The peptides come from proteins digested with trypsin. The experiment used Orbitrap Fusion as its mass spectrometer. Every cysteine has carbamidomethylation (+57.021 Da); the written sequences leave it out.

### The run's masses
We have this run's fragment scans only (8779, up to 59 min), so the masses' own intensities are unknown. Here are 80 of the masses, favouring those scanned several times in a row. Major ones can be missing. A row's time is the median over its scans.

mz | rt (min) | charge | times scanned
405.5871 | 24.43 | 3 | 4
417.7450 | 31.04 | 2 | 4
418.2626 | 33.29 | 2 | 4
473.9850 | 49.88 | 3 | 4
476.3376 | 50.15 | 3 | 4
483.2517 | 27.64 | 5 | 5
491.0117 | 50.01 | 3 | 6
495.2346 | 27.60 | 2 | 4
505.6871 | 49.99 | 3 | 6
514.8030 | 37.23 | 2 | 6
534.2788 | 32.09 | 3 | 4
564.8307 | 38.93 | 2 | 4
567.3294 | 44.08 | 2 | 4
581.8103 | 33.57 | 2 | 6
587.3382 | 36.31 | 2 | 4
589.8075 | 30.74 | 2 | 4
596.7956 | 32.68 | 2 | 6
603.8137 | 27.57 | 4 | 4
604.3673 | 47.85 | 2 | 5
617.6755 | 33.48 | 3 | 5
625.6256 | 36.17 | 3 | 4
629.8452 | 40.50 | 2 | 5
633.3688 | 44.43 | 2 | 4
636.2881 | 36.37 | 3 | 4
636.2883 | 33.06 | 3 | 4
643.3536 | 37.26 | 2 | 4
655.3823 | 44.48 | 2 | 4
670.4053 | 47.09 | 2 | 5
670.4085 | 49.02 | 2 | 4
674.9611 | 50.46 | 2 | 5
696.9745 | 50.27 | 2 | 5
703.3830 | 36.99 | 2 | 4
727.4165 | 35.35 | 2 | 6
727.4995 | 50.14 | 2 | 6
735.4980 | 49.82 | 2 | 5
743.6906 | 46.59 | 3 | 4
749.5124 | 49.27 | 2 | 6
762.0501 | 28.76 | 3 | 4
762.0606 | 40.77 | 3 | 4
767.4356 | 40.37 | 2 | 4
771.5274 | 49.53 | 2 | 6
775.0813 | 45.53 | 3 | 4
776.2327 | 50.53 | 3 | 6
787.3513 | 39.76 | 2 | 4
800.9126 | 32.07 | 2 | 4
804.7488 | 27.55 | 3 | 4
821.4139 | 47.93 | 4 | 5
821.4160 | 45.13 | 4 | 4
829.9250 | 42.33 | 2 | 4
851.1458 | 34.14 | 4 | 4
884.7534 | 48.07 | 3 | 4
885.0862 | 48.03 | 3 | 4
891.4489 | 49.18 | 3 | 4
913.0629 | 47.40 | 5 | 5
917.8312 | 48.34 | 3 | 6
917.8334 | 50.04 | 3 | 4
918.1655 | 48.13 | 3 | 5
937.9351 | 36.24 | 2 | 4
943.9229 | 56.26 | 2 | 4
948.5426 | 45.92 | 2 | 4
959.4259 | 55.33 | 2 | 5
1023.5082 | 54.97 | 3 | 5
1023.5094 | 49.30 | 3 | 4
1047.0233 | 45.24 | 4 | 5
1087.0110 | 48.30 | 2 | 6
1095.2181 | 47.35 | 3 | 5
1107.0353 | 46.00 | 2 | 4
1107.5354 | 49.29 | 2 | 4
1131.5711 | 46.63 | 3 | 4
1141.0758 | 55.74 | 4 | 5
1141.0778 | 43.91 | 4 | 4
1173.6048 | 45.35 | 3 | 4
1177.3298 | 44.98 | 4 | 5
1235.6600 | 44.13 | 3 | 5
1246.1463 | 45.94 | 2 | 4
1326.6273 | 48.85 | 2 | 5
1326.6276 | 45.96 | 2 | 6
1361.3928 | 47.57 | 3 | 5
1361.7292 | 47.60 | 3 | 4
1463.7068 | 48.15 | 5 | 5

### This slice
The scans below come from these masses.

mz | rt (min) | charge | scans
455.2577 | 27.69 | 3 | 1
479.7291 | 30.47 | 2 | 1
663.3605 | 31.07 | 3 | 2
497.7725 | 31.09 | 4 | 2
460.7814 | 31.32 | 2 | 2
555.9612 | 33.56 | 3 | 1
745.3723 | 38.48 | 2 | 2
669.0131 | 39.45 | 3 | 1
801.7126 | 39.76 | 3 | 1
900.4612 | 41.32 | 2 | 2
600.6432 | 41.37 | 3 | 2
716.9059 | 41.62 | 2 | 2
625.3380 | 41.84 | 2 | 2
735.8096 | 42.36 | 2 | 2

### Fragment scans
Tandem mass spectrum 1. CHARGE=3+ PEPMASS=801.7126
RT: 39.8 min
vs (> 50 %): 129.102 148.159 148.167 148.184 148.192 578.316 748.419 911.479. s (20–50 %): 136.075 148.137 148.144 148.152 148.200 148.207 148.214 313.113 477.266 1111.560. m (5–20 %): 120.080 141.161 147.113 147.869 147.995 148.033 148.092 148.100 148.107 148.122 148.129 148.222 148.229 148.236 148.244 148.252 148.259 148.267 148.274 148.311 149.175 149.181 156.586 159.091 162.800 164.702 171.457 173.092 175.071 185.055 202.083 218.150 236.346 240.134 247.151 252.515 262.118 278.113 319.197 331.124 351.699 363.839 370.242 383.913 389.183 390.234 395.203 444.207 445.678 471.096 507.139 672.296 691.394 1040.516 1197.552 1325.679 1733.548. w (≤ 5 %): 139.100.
Peak annotations:
ion	m/z
y1 +K	147.113
y2 +A	218.150
y3 +T	319.197
y4 +A	390.234
y5 +S	477.266
y6 +T	578.316
y7 +L	691.394
y8 +G	748.419
y9 +Y	911.479
y10 +E	1040.516
y11 +A	1111.560
b3 +DSQ	331.124
b4 +L	444.207
y1-H2O	129.102
b2-H2O	185.055
b3-H2O	313.113
a2	175.071
internal QLM[Oxidation]	389.183
internal M[Oxidation]DDE	507.139
imm(Y)	136.075
Sequences that fit:
1. DSQLM[Oxidation]DDEKTLAEYGLTSATAK: 0.99

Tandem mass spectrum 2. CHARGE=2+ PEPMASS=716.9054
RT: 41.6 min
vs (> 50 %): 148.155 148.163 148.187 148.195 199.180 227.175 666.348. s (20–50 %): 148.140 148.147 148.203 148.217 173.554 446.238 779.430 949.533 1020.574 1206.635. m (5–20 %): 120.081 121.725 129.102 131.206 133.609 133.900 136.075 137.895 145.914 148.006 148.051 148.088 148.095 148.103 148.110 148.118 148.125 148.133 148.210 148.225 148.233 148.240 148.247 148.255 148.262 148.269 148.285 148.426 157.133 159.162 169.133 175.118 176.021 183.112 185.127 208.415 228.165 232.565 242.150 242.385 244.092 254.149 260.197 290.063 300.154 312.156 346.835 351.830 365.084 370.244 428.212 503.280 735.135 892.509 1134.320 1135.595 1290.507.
Peak annotations:
ion	m/z
y2 +LK	260.197
y4 +DQ	503.280
y5 +Y	666.348
y6 +L	779.430
y7 +L	892.509
y8 +G	949.533
y9 +A	1020.574
y10 +D	1135.595
y11 +A	1206.635
b2 +IL	227.175
y1-H2O	129.102
y3-H2O	370.244
a2	199.180
internal AGL	242.150
internal DAG	244.092
internal LAD	300.154
imm(Y)	136.075
Sequences that fit:
1. ILADAGLLYDQLK: 0.75
2. LLADAGLLYDQLK: 0.20
The sequence fits with Ile and with Leu.

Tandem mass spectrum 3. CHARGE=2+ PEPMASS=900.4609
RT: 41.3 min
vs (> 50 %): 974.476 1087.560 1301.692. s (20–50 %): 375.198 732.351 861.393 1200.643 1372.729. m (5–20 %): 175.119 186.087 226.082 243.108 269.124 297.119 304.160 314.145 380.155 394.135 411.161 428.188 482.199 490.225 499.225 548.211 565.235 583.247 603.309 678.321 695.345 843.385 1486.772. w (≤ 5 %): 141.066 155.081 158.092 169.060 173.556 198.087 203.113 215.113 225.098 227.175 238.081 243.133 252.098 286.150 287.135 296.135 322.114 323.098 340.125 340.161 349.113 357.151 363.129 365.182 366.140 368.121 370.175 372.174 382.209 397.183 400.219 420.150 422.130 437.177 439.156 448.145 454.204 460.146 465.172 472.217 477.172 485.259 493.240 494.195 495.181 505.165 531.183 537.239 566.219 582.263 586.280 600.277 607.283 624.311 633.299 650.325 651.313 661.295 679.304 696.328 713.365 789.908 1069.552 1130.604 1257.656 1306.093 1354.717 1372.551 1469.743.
Peak annotations:
ion	m/z
y1 +R	175.119
y2 +E	304.160
y3 +A	375.198
y4 +D	490.225
y5 +L	603.309
y6 +E	732.351
y7 +E	861.393
y8 +L	974.476
y9 +L	1087.560
y10 +I	1200.643
y11 +T	1301.692
y12 +A	1372.729
y13 +N	1486.772
b2 +AN	186.087
b3 +Q	314.145
b4 +N	428.188
b5 +A	499.225
b6 +T	600.277
y2-NH3	287.135
y4-H2O	472.217
y5-NH3	586.280
y7-H2O	843.385
y9-H2O	1069.552
y12-H2O	1354.717
y13-NH3	1469.743
b2-NH3	169.060
b3-H2O	296.135
b3-NH3	297.119
b4-NH3	411.161
b5-NH3	482.199
b6-H2O	582.263
b6-NH3	583.247
b7-H2O	695.345
b7-NH3	696.328
a2	158.092
a3	286.150
internal NQ-CO	215.113
internal IL	227.175
internal NQ	243.108
internal LE	243.133
internal NQN	357.151
internal LEE	372.174
internal NATI	400.219
internal LLEE	485.259
Sequences that fit:
1. ANQNATILLEELDAER: 0.99

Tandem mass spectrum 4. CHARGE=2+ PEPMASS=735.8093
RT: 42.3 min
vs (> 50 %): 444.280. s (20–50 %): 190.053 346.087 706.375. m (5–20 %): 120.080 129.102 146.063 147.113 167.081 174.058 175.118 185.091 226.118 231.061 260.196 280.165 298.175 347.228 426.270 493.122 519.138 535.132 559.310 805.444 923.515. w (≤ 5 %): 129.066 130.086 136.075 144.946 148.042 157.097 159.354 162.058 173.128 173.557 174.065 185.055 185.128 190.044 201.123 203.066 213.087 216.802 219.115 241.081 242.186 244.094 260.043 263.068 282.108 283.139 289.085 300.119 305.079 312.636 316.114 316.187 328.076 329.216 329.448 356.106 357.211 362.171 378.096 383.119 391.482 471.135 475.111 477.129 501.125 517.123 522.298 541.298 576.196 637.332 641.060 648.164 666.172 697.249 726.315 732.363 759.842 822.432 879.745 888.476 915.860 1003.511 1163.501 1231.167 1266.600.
Peak annotations:
ion	m/z
y1 +K	147.113
y2 +L	260.196
y3 +S	347.228
y4 +P	444.280
y5 +D	559.310
y6 +F	706.375
y7 +V	805.444
b1 +[Acetyl]-M	174.058
b2 +D	289.085
b4 +DD	519.138
b5 +M[Oxidation]	666.172
y1-H2O	129.102
y1-NH3	130.086
y2-H2O	242.186
y3-H2O	329.216
y4-H2O	426.270
y5-H2O	541.298
y8-CH4SO	888.476
y9-CH4SO	1003.511
b4-H2O	501.125
b5-H2O	648.164
a1	146.063
internal PS-CO	157.097
internal PS-H2O	167.081
internal SL-CO	173.128
internal PS	185.091
internal SL	201.123
internal DD-CO	203.066
internal DP	213.087
internal DD	231.061
internal DM[Oxidation]	263.068
internal PSL-H2O	280.165
internal DPS-H2O	282.108
internal PSL	298.175
internal DPS	300.119
internal DDD	346.087
internal VFD	362.171
internal DDM[Oxidation]	378.096
internal DDDM[Oxidation]	493.122
imm(F)	120.080
Sequences that fit:
1. [Acetyl]-MDDDM[Oxidation]VFDPSLK: 0.50
2. [Acetyl]-M[Oxidation]DDDMVFDPSLK: 0.45
Localization is not certain.

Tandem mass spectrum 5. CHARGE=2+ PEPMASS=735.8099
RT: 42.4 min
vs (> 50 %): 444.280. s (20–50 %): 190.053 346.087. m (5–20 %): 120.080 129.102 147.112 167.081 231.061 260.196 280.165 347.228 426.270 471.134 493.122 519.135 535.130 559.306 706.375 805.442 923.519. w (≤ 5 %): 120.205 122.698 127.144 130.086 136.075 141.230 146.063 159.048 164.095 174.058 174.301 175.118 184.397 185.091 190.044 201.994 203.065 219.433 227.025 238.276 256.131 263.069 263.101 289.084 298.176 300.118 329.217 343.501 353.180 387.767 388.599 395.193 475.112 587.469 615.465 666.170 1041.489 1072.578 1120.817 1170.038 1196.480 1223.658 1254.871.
Peak annotations:
ion	m/z
y1 +K	147.112
y2 +L	260.196
y3 +S	347.228
y4 +P	444.280
y5 +D	559.306
y6 +F	706.375
y7 +V	805.442
b1 +[Acetyl]-M	174.058
b2 +D	289.084
b4 +DD	519.135
b5 +M[Oxidation]	666.170
y1-H2O	129.102
y1-NH3	130.086
y3-H2O	329.217
y4-H2O	426.270
a1	146.063
internal PS-H2O	167.081
internal PS	185.091
internal DD-CO	203.065
internal DD	231.061
internal DM[Oxidation]	263.069
internal FD	263.101
internal PSL-H2O	280.165
internal PSL	298.176
internal DPS	300.118
internal DDD	346.087
internal DDDM[Oxidation]	493.122
imm(F)	120.080
Sequences that fit:
1. [Acetyl]-MDDDM[Oxidation]VFDPSLK: 0.95

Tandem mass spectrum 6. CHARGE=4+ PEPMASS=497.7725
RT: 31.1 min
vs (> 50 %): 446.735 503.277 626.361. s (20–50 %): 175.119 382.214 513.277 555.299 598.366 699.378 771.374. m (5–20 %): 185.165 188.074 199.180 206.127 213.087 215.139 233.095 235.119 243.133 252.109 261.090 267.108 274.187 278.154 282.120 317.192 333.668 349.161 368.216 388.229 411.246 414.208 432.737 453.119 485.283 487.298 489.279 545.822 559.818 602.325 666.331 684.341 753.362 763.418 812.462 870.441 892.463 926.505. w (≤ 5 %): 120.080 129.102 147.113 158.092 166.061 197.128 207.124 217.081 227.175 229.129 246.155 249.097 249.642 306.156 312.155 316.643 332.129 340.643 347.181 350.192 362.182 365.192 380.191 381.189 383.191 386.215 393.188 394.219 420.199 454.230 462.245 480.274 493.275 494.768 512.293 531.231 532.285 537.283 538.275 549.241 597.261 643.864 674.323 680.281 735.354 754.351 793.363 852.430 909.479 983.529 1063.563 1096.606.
Peak annotations:
ion	m/z
y1 +R	175.119
y2 +V	274.187
y3 +H	411.246
y3^2	206.127
y4^2 +S	249.642
y5 +G	555.299
y5^2	278.154
y6 +E	684.341
y7 +S	771.374
y8 +V	870.441
y9 +I	983.529
y10 +L	1096.606
b3 +RQE	414.208
b4 +V	513.277
b5 +I	626.361
b6 +H	763.418
b6^2	382.214
b7 +E	892.463
b7^2	446.735
b8^2 +L	503.277
b9^2 +I	559.818
y1-NH3	158.092
y3-NH3	394.219
y5-NH3	538.275
y6-H2O	666.331
y6-H2O^2	333.668
y7-H2O	753.362
y7-NH3	754.351
y8-H2O	852.430
b8-NH3^2	494.768
b11-H2O^2	643.864
a3	386.215
a4	485.283
a5	598.366
internal LI-CO	199.180
internal EL-CO	215.139
internal SE	217.081
internal LI	227.175
internal EL	243.133
internal HE-H2O	249.097
internal HE	267.108
internal GSH	282.120
internal IHE-H2O	362.182
internal IHE	380.191
internal GSHV	381.189
internal IHEL	493.275
Sequences that fit:
1. RQEVIHELIVSEGSHVR: 0.99

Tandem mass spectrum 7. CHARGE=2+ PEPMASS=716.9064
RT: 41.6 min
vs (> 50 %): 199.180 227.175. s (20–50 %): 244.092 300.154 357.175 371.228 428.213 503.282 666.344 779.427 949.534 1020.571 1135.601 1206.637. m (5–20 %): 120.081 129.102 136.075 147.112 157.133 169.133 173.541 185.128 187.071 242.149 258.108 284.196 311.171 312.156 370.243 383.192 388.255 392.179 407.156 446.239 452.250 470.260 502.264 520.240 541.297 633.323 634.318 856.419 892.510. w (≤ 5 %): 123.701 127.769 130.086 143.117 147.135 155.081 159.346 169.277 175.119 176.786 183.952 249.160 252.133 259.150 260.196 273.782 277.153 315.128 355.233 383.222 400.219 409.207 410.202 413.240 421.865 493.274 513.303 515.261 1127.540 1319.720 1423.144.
Peak annotations:
ion	m/z
y1 +K	147.112
y2 +L	260.196
y3 +Q	388.255
y4 +D	503.282
y5 +Y	666.344
y6 +L	779.427
y7 +L	892.510
y8 +G	949.534
y9 +A	1020.571
y10 +D	1135.601
y11 +A	1206.637
y12 +L	1319.720
b2 +IL	227.175
b4 +AD	413.240
b6 +AG	541.297
y1-H2O	129.102
y1-NH3	130.086
y3-H2O	370.243
y3-NH3	371.228
a2	199.180
a6	513.303
internal LA-CO	157.133
internal LA	185.128
internal AD	187.071
internal QL	242.149
internal DQ	244.092
internal LY-CO	249.160
internal ADA	258.108
internal LY	277.153
internal GLL	284.196
internal LAD	300.154
internal ADAG	315.128
internal AGLL	355.233
internal DQL	357.175
internal LYD	392.179
internal YDQ	407.156
internal LYDQ	520.240
imm(Y)	136.075
Sequences that fit:
1. ILADAGLLYDQLK: 0.75
2. LLADAGLLYDQLK: 0.20
The sequence fits with Ile and with Leu.

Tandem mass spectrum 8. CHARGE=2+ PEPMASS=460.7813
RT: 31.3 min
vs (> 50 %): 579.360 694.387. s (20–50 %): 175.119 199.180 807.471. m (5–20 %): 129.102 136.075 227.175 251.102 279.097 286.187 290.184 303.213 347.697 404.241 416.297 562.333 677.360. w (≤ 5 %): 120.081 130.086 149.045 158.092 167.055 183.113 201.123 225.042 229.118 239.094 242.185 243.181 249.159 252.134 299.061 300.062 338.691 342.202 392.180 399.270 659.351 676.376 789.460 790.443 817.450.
Peak annotations:
ion	m/z
y2 +RK	303.213
y3 +I	416.297
y4 +Y	579.360
y4^2	290.184
y5 +D	694.387
y5^2	347.697
y6 +I	807.471
y6^2	404.241
b2 +II	227.175
b3 +D	342.202
y1-H2O	129.102
y1-NH3	130.086
y2-NH3	286.187
y3-NH3	399.270
y4-NH3	562.333
y5-H2O	676.376
y5-NH3	677.360
y5-H2O^2	338.691
y6-H2O	789.460
y6-NH3	790.443
a2	199.180
internal ID-CO	201.123
internal ID	229.118
internal DY-CO	251.102
internal DY	279.097
internal IDY	392.180
imm(Y)	136.075
Sequences that fit:
1. IIDYIRK: 0.99

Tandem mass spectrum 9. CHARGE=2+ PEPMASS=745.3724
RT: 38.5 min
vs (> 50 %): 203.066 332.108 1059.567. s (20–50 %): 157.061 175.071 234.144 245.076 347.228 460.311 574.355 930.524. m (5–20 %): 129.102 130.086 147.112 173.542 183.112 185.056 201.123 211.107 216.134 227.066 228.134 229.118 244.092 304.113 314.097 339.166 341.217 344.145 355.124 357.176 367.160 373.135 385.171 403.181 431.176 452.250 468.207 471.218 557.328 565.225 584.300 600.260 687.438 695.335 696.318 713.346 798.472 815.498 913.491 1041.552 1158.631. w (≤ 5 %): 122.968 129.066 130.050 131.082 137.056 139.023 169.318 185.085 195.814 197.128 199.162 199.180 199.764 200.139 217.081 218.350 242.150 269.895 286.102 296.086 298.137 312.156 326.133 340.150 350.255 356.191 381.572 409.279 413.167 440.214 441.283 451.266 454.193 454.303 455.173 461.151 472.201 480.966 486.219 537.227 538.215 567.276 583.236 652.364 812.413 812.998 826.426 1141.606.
Peak annotations:
ion	m/z
y1 +K	147.112
y2 +S	234.144
y3 +L	347.228
y4 +L	460.311
y5 +N	574.355
y6 +L	687.438
y7 +Q	815.498
y8 +D	930.524
y9 +E	1059.567
y10 +V	1158.631
b2 +SD	203.066
b3 +E	332.108
b4 +V	431.176
y1-H2O	129.102
y1-NH3	130.086
y2-H2O	216.134
y5-NH3	557.328
y7-NH3	798.472
y8-NH3	913.491
y9-H2O	1041.552
y10-NH3	1141.606
b2-H2O	185.056
b3-H2O	314.097
b4-H2O	413.167
a2	175.071
a3	304.113
a4	403.181
internal LS-H2O	183.112
internal LN-CO	200.139
internal LS	201.123
internal EV-H2O	211.107
internal DE-CO	217.081
internal DE-H2O	227.066
internal LN	228.134
internal EV	229.118
internal QL	242.150
internal DQ	244.092
internal DE	245.076
internal DEV-H2O	326.133
internal LNL	341.217
internal DEV	344.145
internal EDQ-H2O	355.124
internal QLN	356.191
internal DQL	357.176
internal EDQ	373.135
internal LNLL	454.303
internal DQLN	471.218
internal VEDQ	472.201
internal EDQL	486.219
Sequences that fit:
1. SDEVEDQLNLLSK: 0.99

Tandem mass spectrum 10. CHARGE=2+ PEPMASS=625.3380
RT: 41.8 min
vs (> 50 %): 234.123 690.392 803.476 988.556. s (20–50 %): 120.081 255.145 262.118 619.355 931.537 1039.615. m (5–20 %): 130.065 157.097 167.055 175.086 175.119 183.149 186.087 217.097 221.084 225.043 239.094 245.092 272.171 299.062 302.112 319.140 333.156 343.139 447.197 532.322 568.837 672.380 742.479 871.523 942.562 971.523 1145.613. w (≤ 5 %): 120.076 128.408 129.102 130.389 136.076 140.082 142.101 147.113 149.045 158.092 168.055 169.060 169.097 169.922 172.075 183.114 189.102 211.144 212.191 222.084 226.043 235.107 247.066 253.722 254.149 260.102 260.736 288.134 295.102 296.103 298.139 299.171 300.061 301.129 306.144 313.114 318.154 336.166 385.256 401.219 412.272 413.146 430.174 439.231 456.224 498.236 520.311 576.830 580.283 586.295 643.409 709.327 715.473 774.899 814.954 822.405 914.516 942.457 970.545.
Peak annotations:
ion	m/z
y1 +R	175.119
y2 +P	272.171
y3 +L	385.256
y4 +F	532.322
y5 +S	619.355
y6 +A	690.392
y7 +I	803.476
y8 +Q	931.537
y9 +G	988.556
b2 +NF	262.118
b3 +G	319.140
b4 +Q	447.197
y1-NH3	158.092
y2-NH3	255.145
y6-H2O	672.380
y8-NH3	914.516
y9-H2O	970.545
y9-NH3	971.523
b2-NH3	245.092
b3-H2O	301.129
b3-NH3	302.112
b4-NH3	430.174
a2	234.123
internal LP-CO	183.149
internal GQ	186.087
internal LP	211.144
internal SF-H2O	217.097
internal SF	235.107
internal ASF-H2O	288.134
internal GQI	299.171
internal ASF	306.144
internal FGQ	333.156
imm(F)	120.081
Sequences that fit:
1. NFGQIASFLPR: 0.99

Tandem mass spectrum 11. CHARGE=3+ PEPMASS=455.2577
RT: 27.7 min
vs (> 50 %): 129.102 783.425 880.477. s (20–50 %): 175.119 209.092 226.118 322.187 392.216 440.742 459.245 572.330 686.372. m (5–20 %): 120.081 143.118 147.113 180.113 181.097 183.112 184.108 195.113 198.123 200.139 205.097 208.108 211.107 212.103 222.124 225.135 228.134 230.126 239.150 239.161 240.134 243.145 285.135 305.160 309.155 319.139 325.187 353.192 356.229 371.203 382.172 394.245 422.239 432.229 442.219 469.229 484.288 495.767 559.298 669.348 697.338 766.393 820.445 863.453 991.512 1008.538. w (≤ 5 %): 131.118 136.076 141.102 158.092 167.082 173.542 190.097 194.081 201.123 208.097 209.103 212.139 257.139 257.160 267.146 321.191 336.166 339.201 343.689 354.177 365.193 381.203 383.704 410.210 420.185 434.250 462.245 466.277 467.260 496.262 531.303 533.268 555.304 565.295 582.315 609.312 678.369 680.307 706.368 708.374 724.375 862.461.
Peak annotations:
ion	m/z
y1 +R	175.119
y2 +F	322.187
y3 +H	459.245
y3^2	230.126
y4 +I	572.330
y5 +N	686.372
y5^2	343.689
y6 +P	783.425
y6^2	392.216
y7 +P	880.477
y7^2	440.742
y8 +Q	1008.538
b2 +LN	228.134
b3 +K	356.229
b4 +Q	484.288
y1-NH3	158.092
y2-NH3	305.160
y3-NH3	442.219
y4-NH3	555.304
y5-NH3	669.348
y6-NH3	766.393
y6-NH3^2	383.704
y7-NH3	863.453
y7-NH3^2	432.229
y8-NH3	991.512
y8-NH3^2	496.262
b2-NH3	211.107
b3-NH3	339.201
b4-H2O	466.277
b4-NH3	467.260
a2	200.139
internal PN-CO	184.108
internal PP	195.113
internal QP-CO	198.123
internal PN	212.103
internal QP	226.118
internal NK	243.145
internal HF-CO	257.139
internal KQ	257.160
internal HF	285.135
internal PPN	309.155
internal PNI	325.187
internal NIH	365.193
internal NKQ	371.203
internal PPNI	422.239
internal PNIH	462.245
internal PPNIH	559.298
internal PNIHF	609.312
internal PPNIHF	706.368
imm(F)	120.081
Sequences that fit:
1. LNKQPPNIHFR: 0.99

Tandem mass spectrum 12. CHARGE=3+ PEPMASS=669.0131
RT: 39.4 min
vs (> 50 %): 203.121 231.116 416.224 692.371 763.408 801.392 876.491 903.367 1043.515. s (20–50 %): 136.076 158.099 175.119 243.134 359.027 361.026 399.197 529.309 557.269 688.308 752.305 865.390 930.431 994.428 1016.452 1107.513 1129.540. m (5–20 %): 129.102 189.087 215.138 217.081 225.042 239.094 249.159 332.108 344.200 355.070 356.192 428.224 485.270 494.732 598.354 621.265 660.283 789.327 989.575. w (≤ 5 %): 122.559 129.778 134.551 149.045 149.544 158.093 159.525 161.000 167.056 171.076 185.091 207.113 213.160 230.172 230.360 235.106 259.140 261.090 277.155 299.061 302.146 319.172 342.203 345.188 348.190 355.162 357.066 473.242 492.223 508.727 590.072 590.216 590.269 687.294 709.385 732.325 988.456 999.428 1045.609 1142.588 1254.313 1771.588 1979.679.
Peak annotations:
ion	m/z
y1 +R	175.119
y3 +SG	319.172
y4 +P	416.224
y5 +L	529.309
y6 +Y	692.371
y7 +A	763.408
y8 +I	876.491
y9 +L	989.575
b2 +SE	217.081
b3 +D	332.108
b6 +AEK	660.283
b7 +E	789.327
b8 +N	903.367
b9 +I	1016.452
b9^2	508.727
b10 +L	1129.540
y1-NH3	158.093
y3-NH3	302.146
y4-NH3	399.197
b9-NH3	999.428
a2	189.087
a9	988.456
internal PS	185.091
internal AY-CO	207.113
internal AY	235.106
internal YL-CO	249.159
internal YL	277.155
internal IAY	348.190
internal KENI	485.270
imm(Y)	136.076
Sequences that fit:
1. SEDAEKENILIAYLPSGR: 0.99

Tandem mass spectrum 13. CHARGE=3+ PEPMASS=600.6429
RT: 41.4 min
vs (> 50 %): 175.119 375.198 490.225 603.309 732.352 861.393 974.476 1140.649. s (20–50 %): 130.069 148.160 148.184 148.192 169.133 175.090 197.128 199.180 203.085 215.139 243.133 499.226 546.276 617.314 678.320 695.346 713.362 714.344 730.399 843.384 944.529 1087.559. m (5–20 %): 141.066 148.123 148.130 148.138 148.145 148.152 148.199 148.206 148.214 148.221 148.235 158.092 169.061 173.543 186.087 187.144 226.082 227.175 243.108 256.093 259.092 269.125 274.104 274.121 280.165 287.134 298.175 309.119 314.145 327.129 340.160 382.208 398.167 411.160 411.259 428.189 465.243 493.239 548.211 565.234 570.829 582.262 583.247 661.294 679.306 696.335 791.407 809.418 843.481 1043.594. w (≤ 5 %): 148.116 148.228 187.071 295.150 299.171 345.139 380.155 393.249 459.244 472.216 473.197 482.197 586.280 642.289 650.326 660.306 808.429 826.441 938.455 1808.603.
The same neutral mass as scan 3, at another charge and at about the same time. The peaks in common include that scan's y1, y3, y4, y5, y6, y7, y8 and y9.
Peak annotations:
ion	m/z
y1 +R	175.119
y3 +AE	375.198
y4 +D	490.225
y5 +L	603.309
y6 +E	732.352
y7 +E	861.393
y8 +L	974.476
y9 +L	1087.559
b2 +AN	186.087
b3 +Q	314.145
b4 +N	428.189
b5 +A	499.226
b7 +TI	713.362
b8 +L	826.441
y2-NH3	287.134
y4-H2O	472.216
y4-NH3	473.197
y5-NH3	586.280
y6-H2O	714.344
y7-H2O	843.384
b2-NH3	169.061
b4-NH3	411.160
b5-NH3	482.197
b6-H2O	582.262
b6-NH3	583.247
b7-H2O	695.346
b7-NH3	696.335
b8-H2O	808.429
b8-NH3	809.418
a2	158.092
internal DA	187.071
internal TI-CO	187.144
internal TI-H2O	197.128
internal IL-CO	199.180
internal TI	215.139
internal IL	227.175
internal NQ	243.108
internal LE	243.133
internal EE	259.092
Sequences that fit:
1. ANQNATILLEELDAER: 0.99
Likely co-fragmented peptide: MAADGTIPVTLIASFHR, charge 3, m/z 600.65; its peaks: b2 203.085, b3 274.121, y3 459.244, y4 546.276, y5 617.314, b7 660.306, y6 730.399, y7 843.481, y8 944.529, y9 1043.594, y10 1140.649

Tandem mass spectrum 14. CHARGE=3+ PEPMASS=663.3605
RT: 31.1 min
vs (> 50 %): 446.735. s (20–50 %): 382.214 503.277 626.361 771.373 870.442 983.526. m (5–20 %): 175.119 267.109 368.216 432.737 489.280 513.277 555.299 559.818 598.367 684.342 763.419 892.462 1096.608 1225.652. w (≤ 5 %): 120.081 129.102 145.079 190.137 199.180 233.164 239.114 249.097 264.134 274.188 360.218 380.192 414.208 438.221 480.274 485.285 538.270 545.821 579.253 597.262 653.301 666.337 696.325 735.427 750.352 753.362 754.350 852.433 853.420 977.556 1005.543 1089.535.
Same neutral mass as scan 6, at another charge and at about the same time. Recurring here: scan 6's y1, y2, y5, y6, y7, y8, y9 and y10.
Peak annotations:
ion	m/z
y1 +R	175.119
y2 +V	274.188
y5 +GSH	555.299
y6 +E	684.342
y7 +S	771.373
y8 +V	870.442
y9 +I	983.526
y10 +L	1096.608
y11 +E	1225.652
b3 +RQE	414.208
b4 +V	513.277
b5 +I	626.361
b6 +H	763.419
b6^2	382.214
b7 +E	892.462
b7^2	446.735
b8 +L	1005.543
b8^2	503.277
b9^2 +I	559.818
y5-NH3	538.270
y6-H2O	666.337
y7-H2O	753.362
y7-NH3	754.350
y8-H2O	852.433
y8-NH3	853.420
b7-NH3^2	438.221
a4	485.285
a5	598.367
a6	735.427
a8	977.556
internal HE-CO	239.114
internal HE-H2O	249.097
internal HE	267.109
internal IHE	380.192
Sequences that fit:
1. RQEVIHELIVSEGSHVR: 0.99

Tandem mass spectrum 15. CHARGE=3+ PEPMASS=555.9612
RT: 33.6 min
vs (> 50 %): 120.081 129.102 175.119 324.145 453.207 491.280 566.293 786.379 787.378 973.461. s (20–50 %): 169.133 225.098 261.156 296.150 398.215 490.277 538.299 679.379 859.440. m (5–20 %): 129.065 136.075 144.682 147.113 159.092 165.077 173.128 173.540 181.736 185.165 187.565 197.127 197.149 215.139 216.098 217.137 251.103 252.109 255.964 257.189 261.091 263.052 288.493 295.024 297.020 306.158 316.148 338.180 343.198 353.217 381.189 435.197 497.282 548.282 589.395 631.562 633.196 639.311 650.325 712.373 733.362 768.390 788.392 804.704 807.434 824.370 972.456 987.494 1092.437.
Peak annotations:
ion	m/z
y1 +K	147.113
y2 +N	261.156
y3 +H	398.215
y4 +V	497.282
y6 +TN	712.373
y7 +F	859.440
y8 +Q	987.494
b2 +HS	225.098
b3 +L	338.180
b4 +D	453.207
b5 +L	566.293
b6 +I	679.379
b7 +Q	807.434
y1-H2O	129.102
y3-NH3	381.189
b4-H2O	435.197
b5-H2O	548.282
a5	538.299
internal SLD	316.148
imm(F)	120.081
Sequences that fit:
1. HSLDLIQFTNVHNK: 0.99

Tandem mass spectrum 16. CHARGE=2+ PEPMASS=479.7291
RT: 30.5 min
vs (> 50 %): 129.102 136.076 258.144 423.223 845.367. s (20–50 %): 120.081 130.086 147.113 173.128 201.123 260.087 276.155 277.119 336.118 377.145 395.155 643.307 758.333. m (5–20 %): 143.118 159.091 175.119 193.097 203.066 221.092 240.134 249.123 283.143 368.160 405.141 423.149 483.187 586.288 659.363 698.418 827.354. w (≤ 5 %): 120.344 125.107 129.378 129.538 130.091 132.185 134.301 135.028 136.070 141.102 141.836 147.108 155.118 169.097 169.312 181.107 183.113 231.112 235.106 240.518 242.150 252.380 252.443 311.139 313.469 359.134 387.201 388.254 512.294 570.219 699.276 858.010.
Peak annotations:
ion	m/z
y1 +K	147.113
y2 +E	276.155
y3 +F	423.223
y4 +Y	586.288
y5 +G	643.307
y6 +D	758.333
y7 +S	845.367
b2 +IS	201.123
y1-H2O	129.102
y1-NH3	130.086
y2-H2O	258.144
y7-H2O	827.354
b2-H2O	183.113
a2	173.128
internal GY-CO	193.097
internal SD	203.066
internal GY	221.092
internal FE-CO	249.123
internal SDG	260.087
internal FE	277.119
internal YF-CO	283.143
internal YF	311.139
internal DGY	336.118
internal GYF	368.160
internal SDGY	423.149
internal DGYF	483.187
imm(F)	120.081
imm(Y)	136.076
Sequences that fit:
1. ISDGYFEK: 0.99

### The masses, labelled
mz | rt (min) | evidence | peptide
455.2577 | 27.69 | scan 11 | LNKQPPNIHFR
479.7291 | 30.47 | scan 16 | ISDGYFEK
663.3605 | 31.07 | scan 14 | RQEVIHELIVSEGSHVR
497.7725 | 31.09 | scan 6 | RQEVIHELIVSEGSHVR
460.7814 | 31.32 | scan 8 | IIDYIRK
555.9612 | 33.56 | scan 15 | HSLDLIQFTNVHNK
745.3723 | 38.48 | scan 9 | SDEVEDQLNLLSK
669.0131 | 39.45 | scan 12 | SEDAEKENILIAYLPSGR
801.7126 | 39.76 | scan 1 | DSQLM[Oxidation]DDEKTLAEYGLTSATAK
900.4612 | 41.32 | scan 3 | ANQNATILLEELDAER
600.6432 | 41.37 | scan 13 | ANQNATILLEELDAER
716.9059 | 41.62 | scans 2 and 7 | ILADAGLLYDQLK (I or L uncertain)
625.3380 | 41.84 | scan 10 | NFGQIASFLPR
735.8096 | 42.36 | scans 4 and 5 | [Acetyl]-MDDDM[Oxidation]VFDPSLK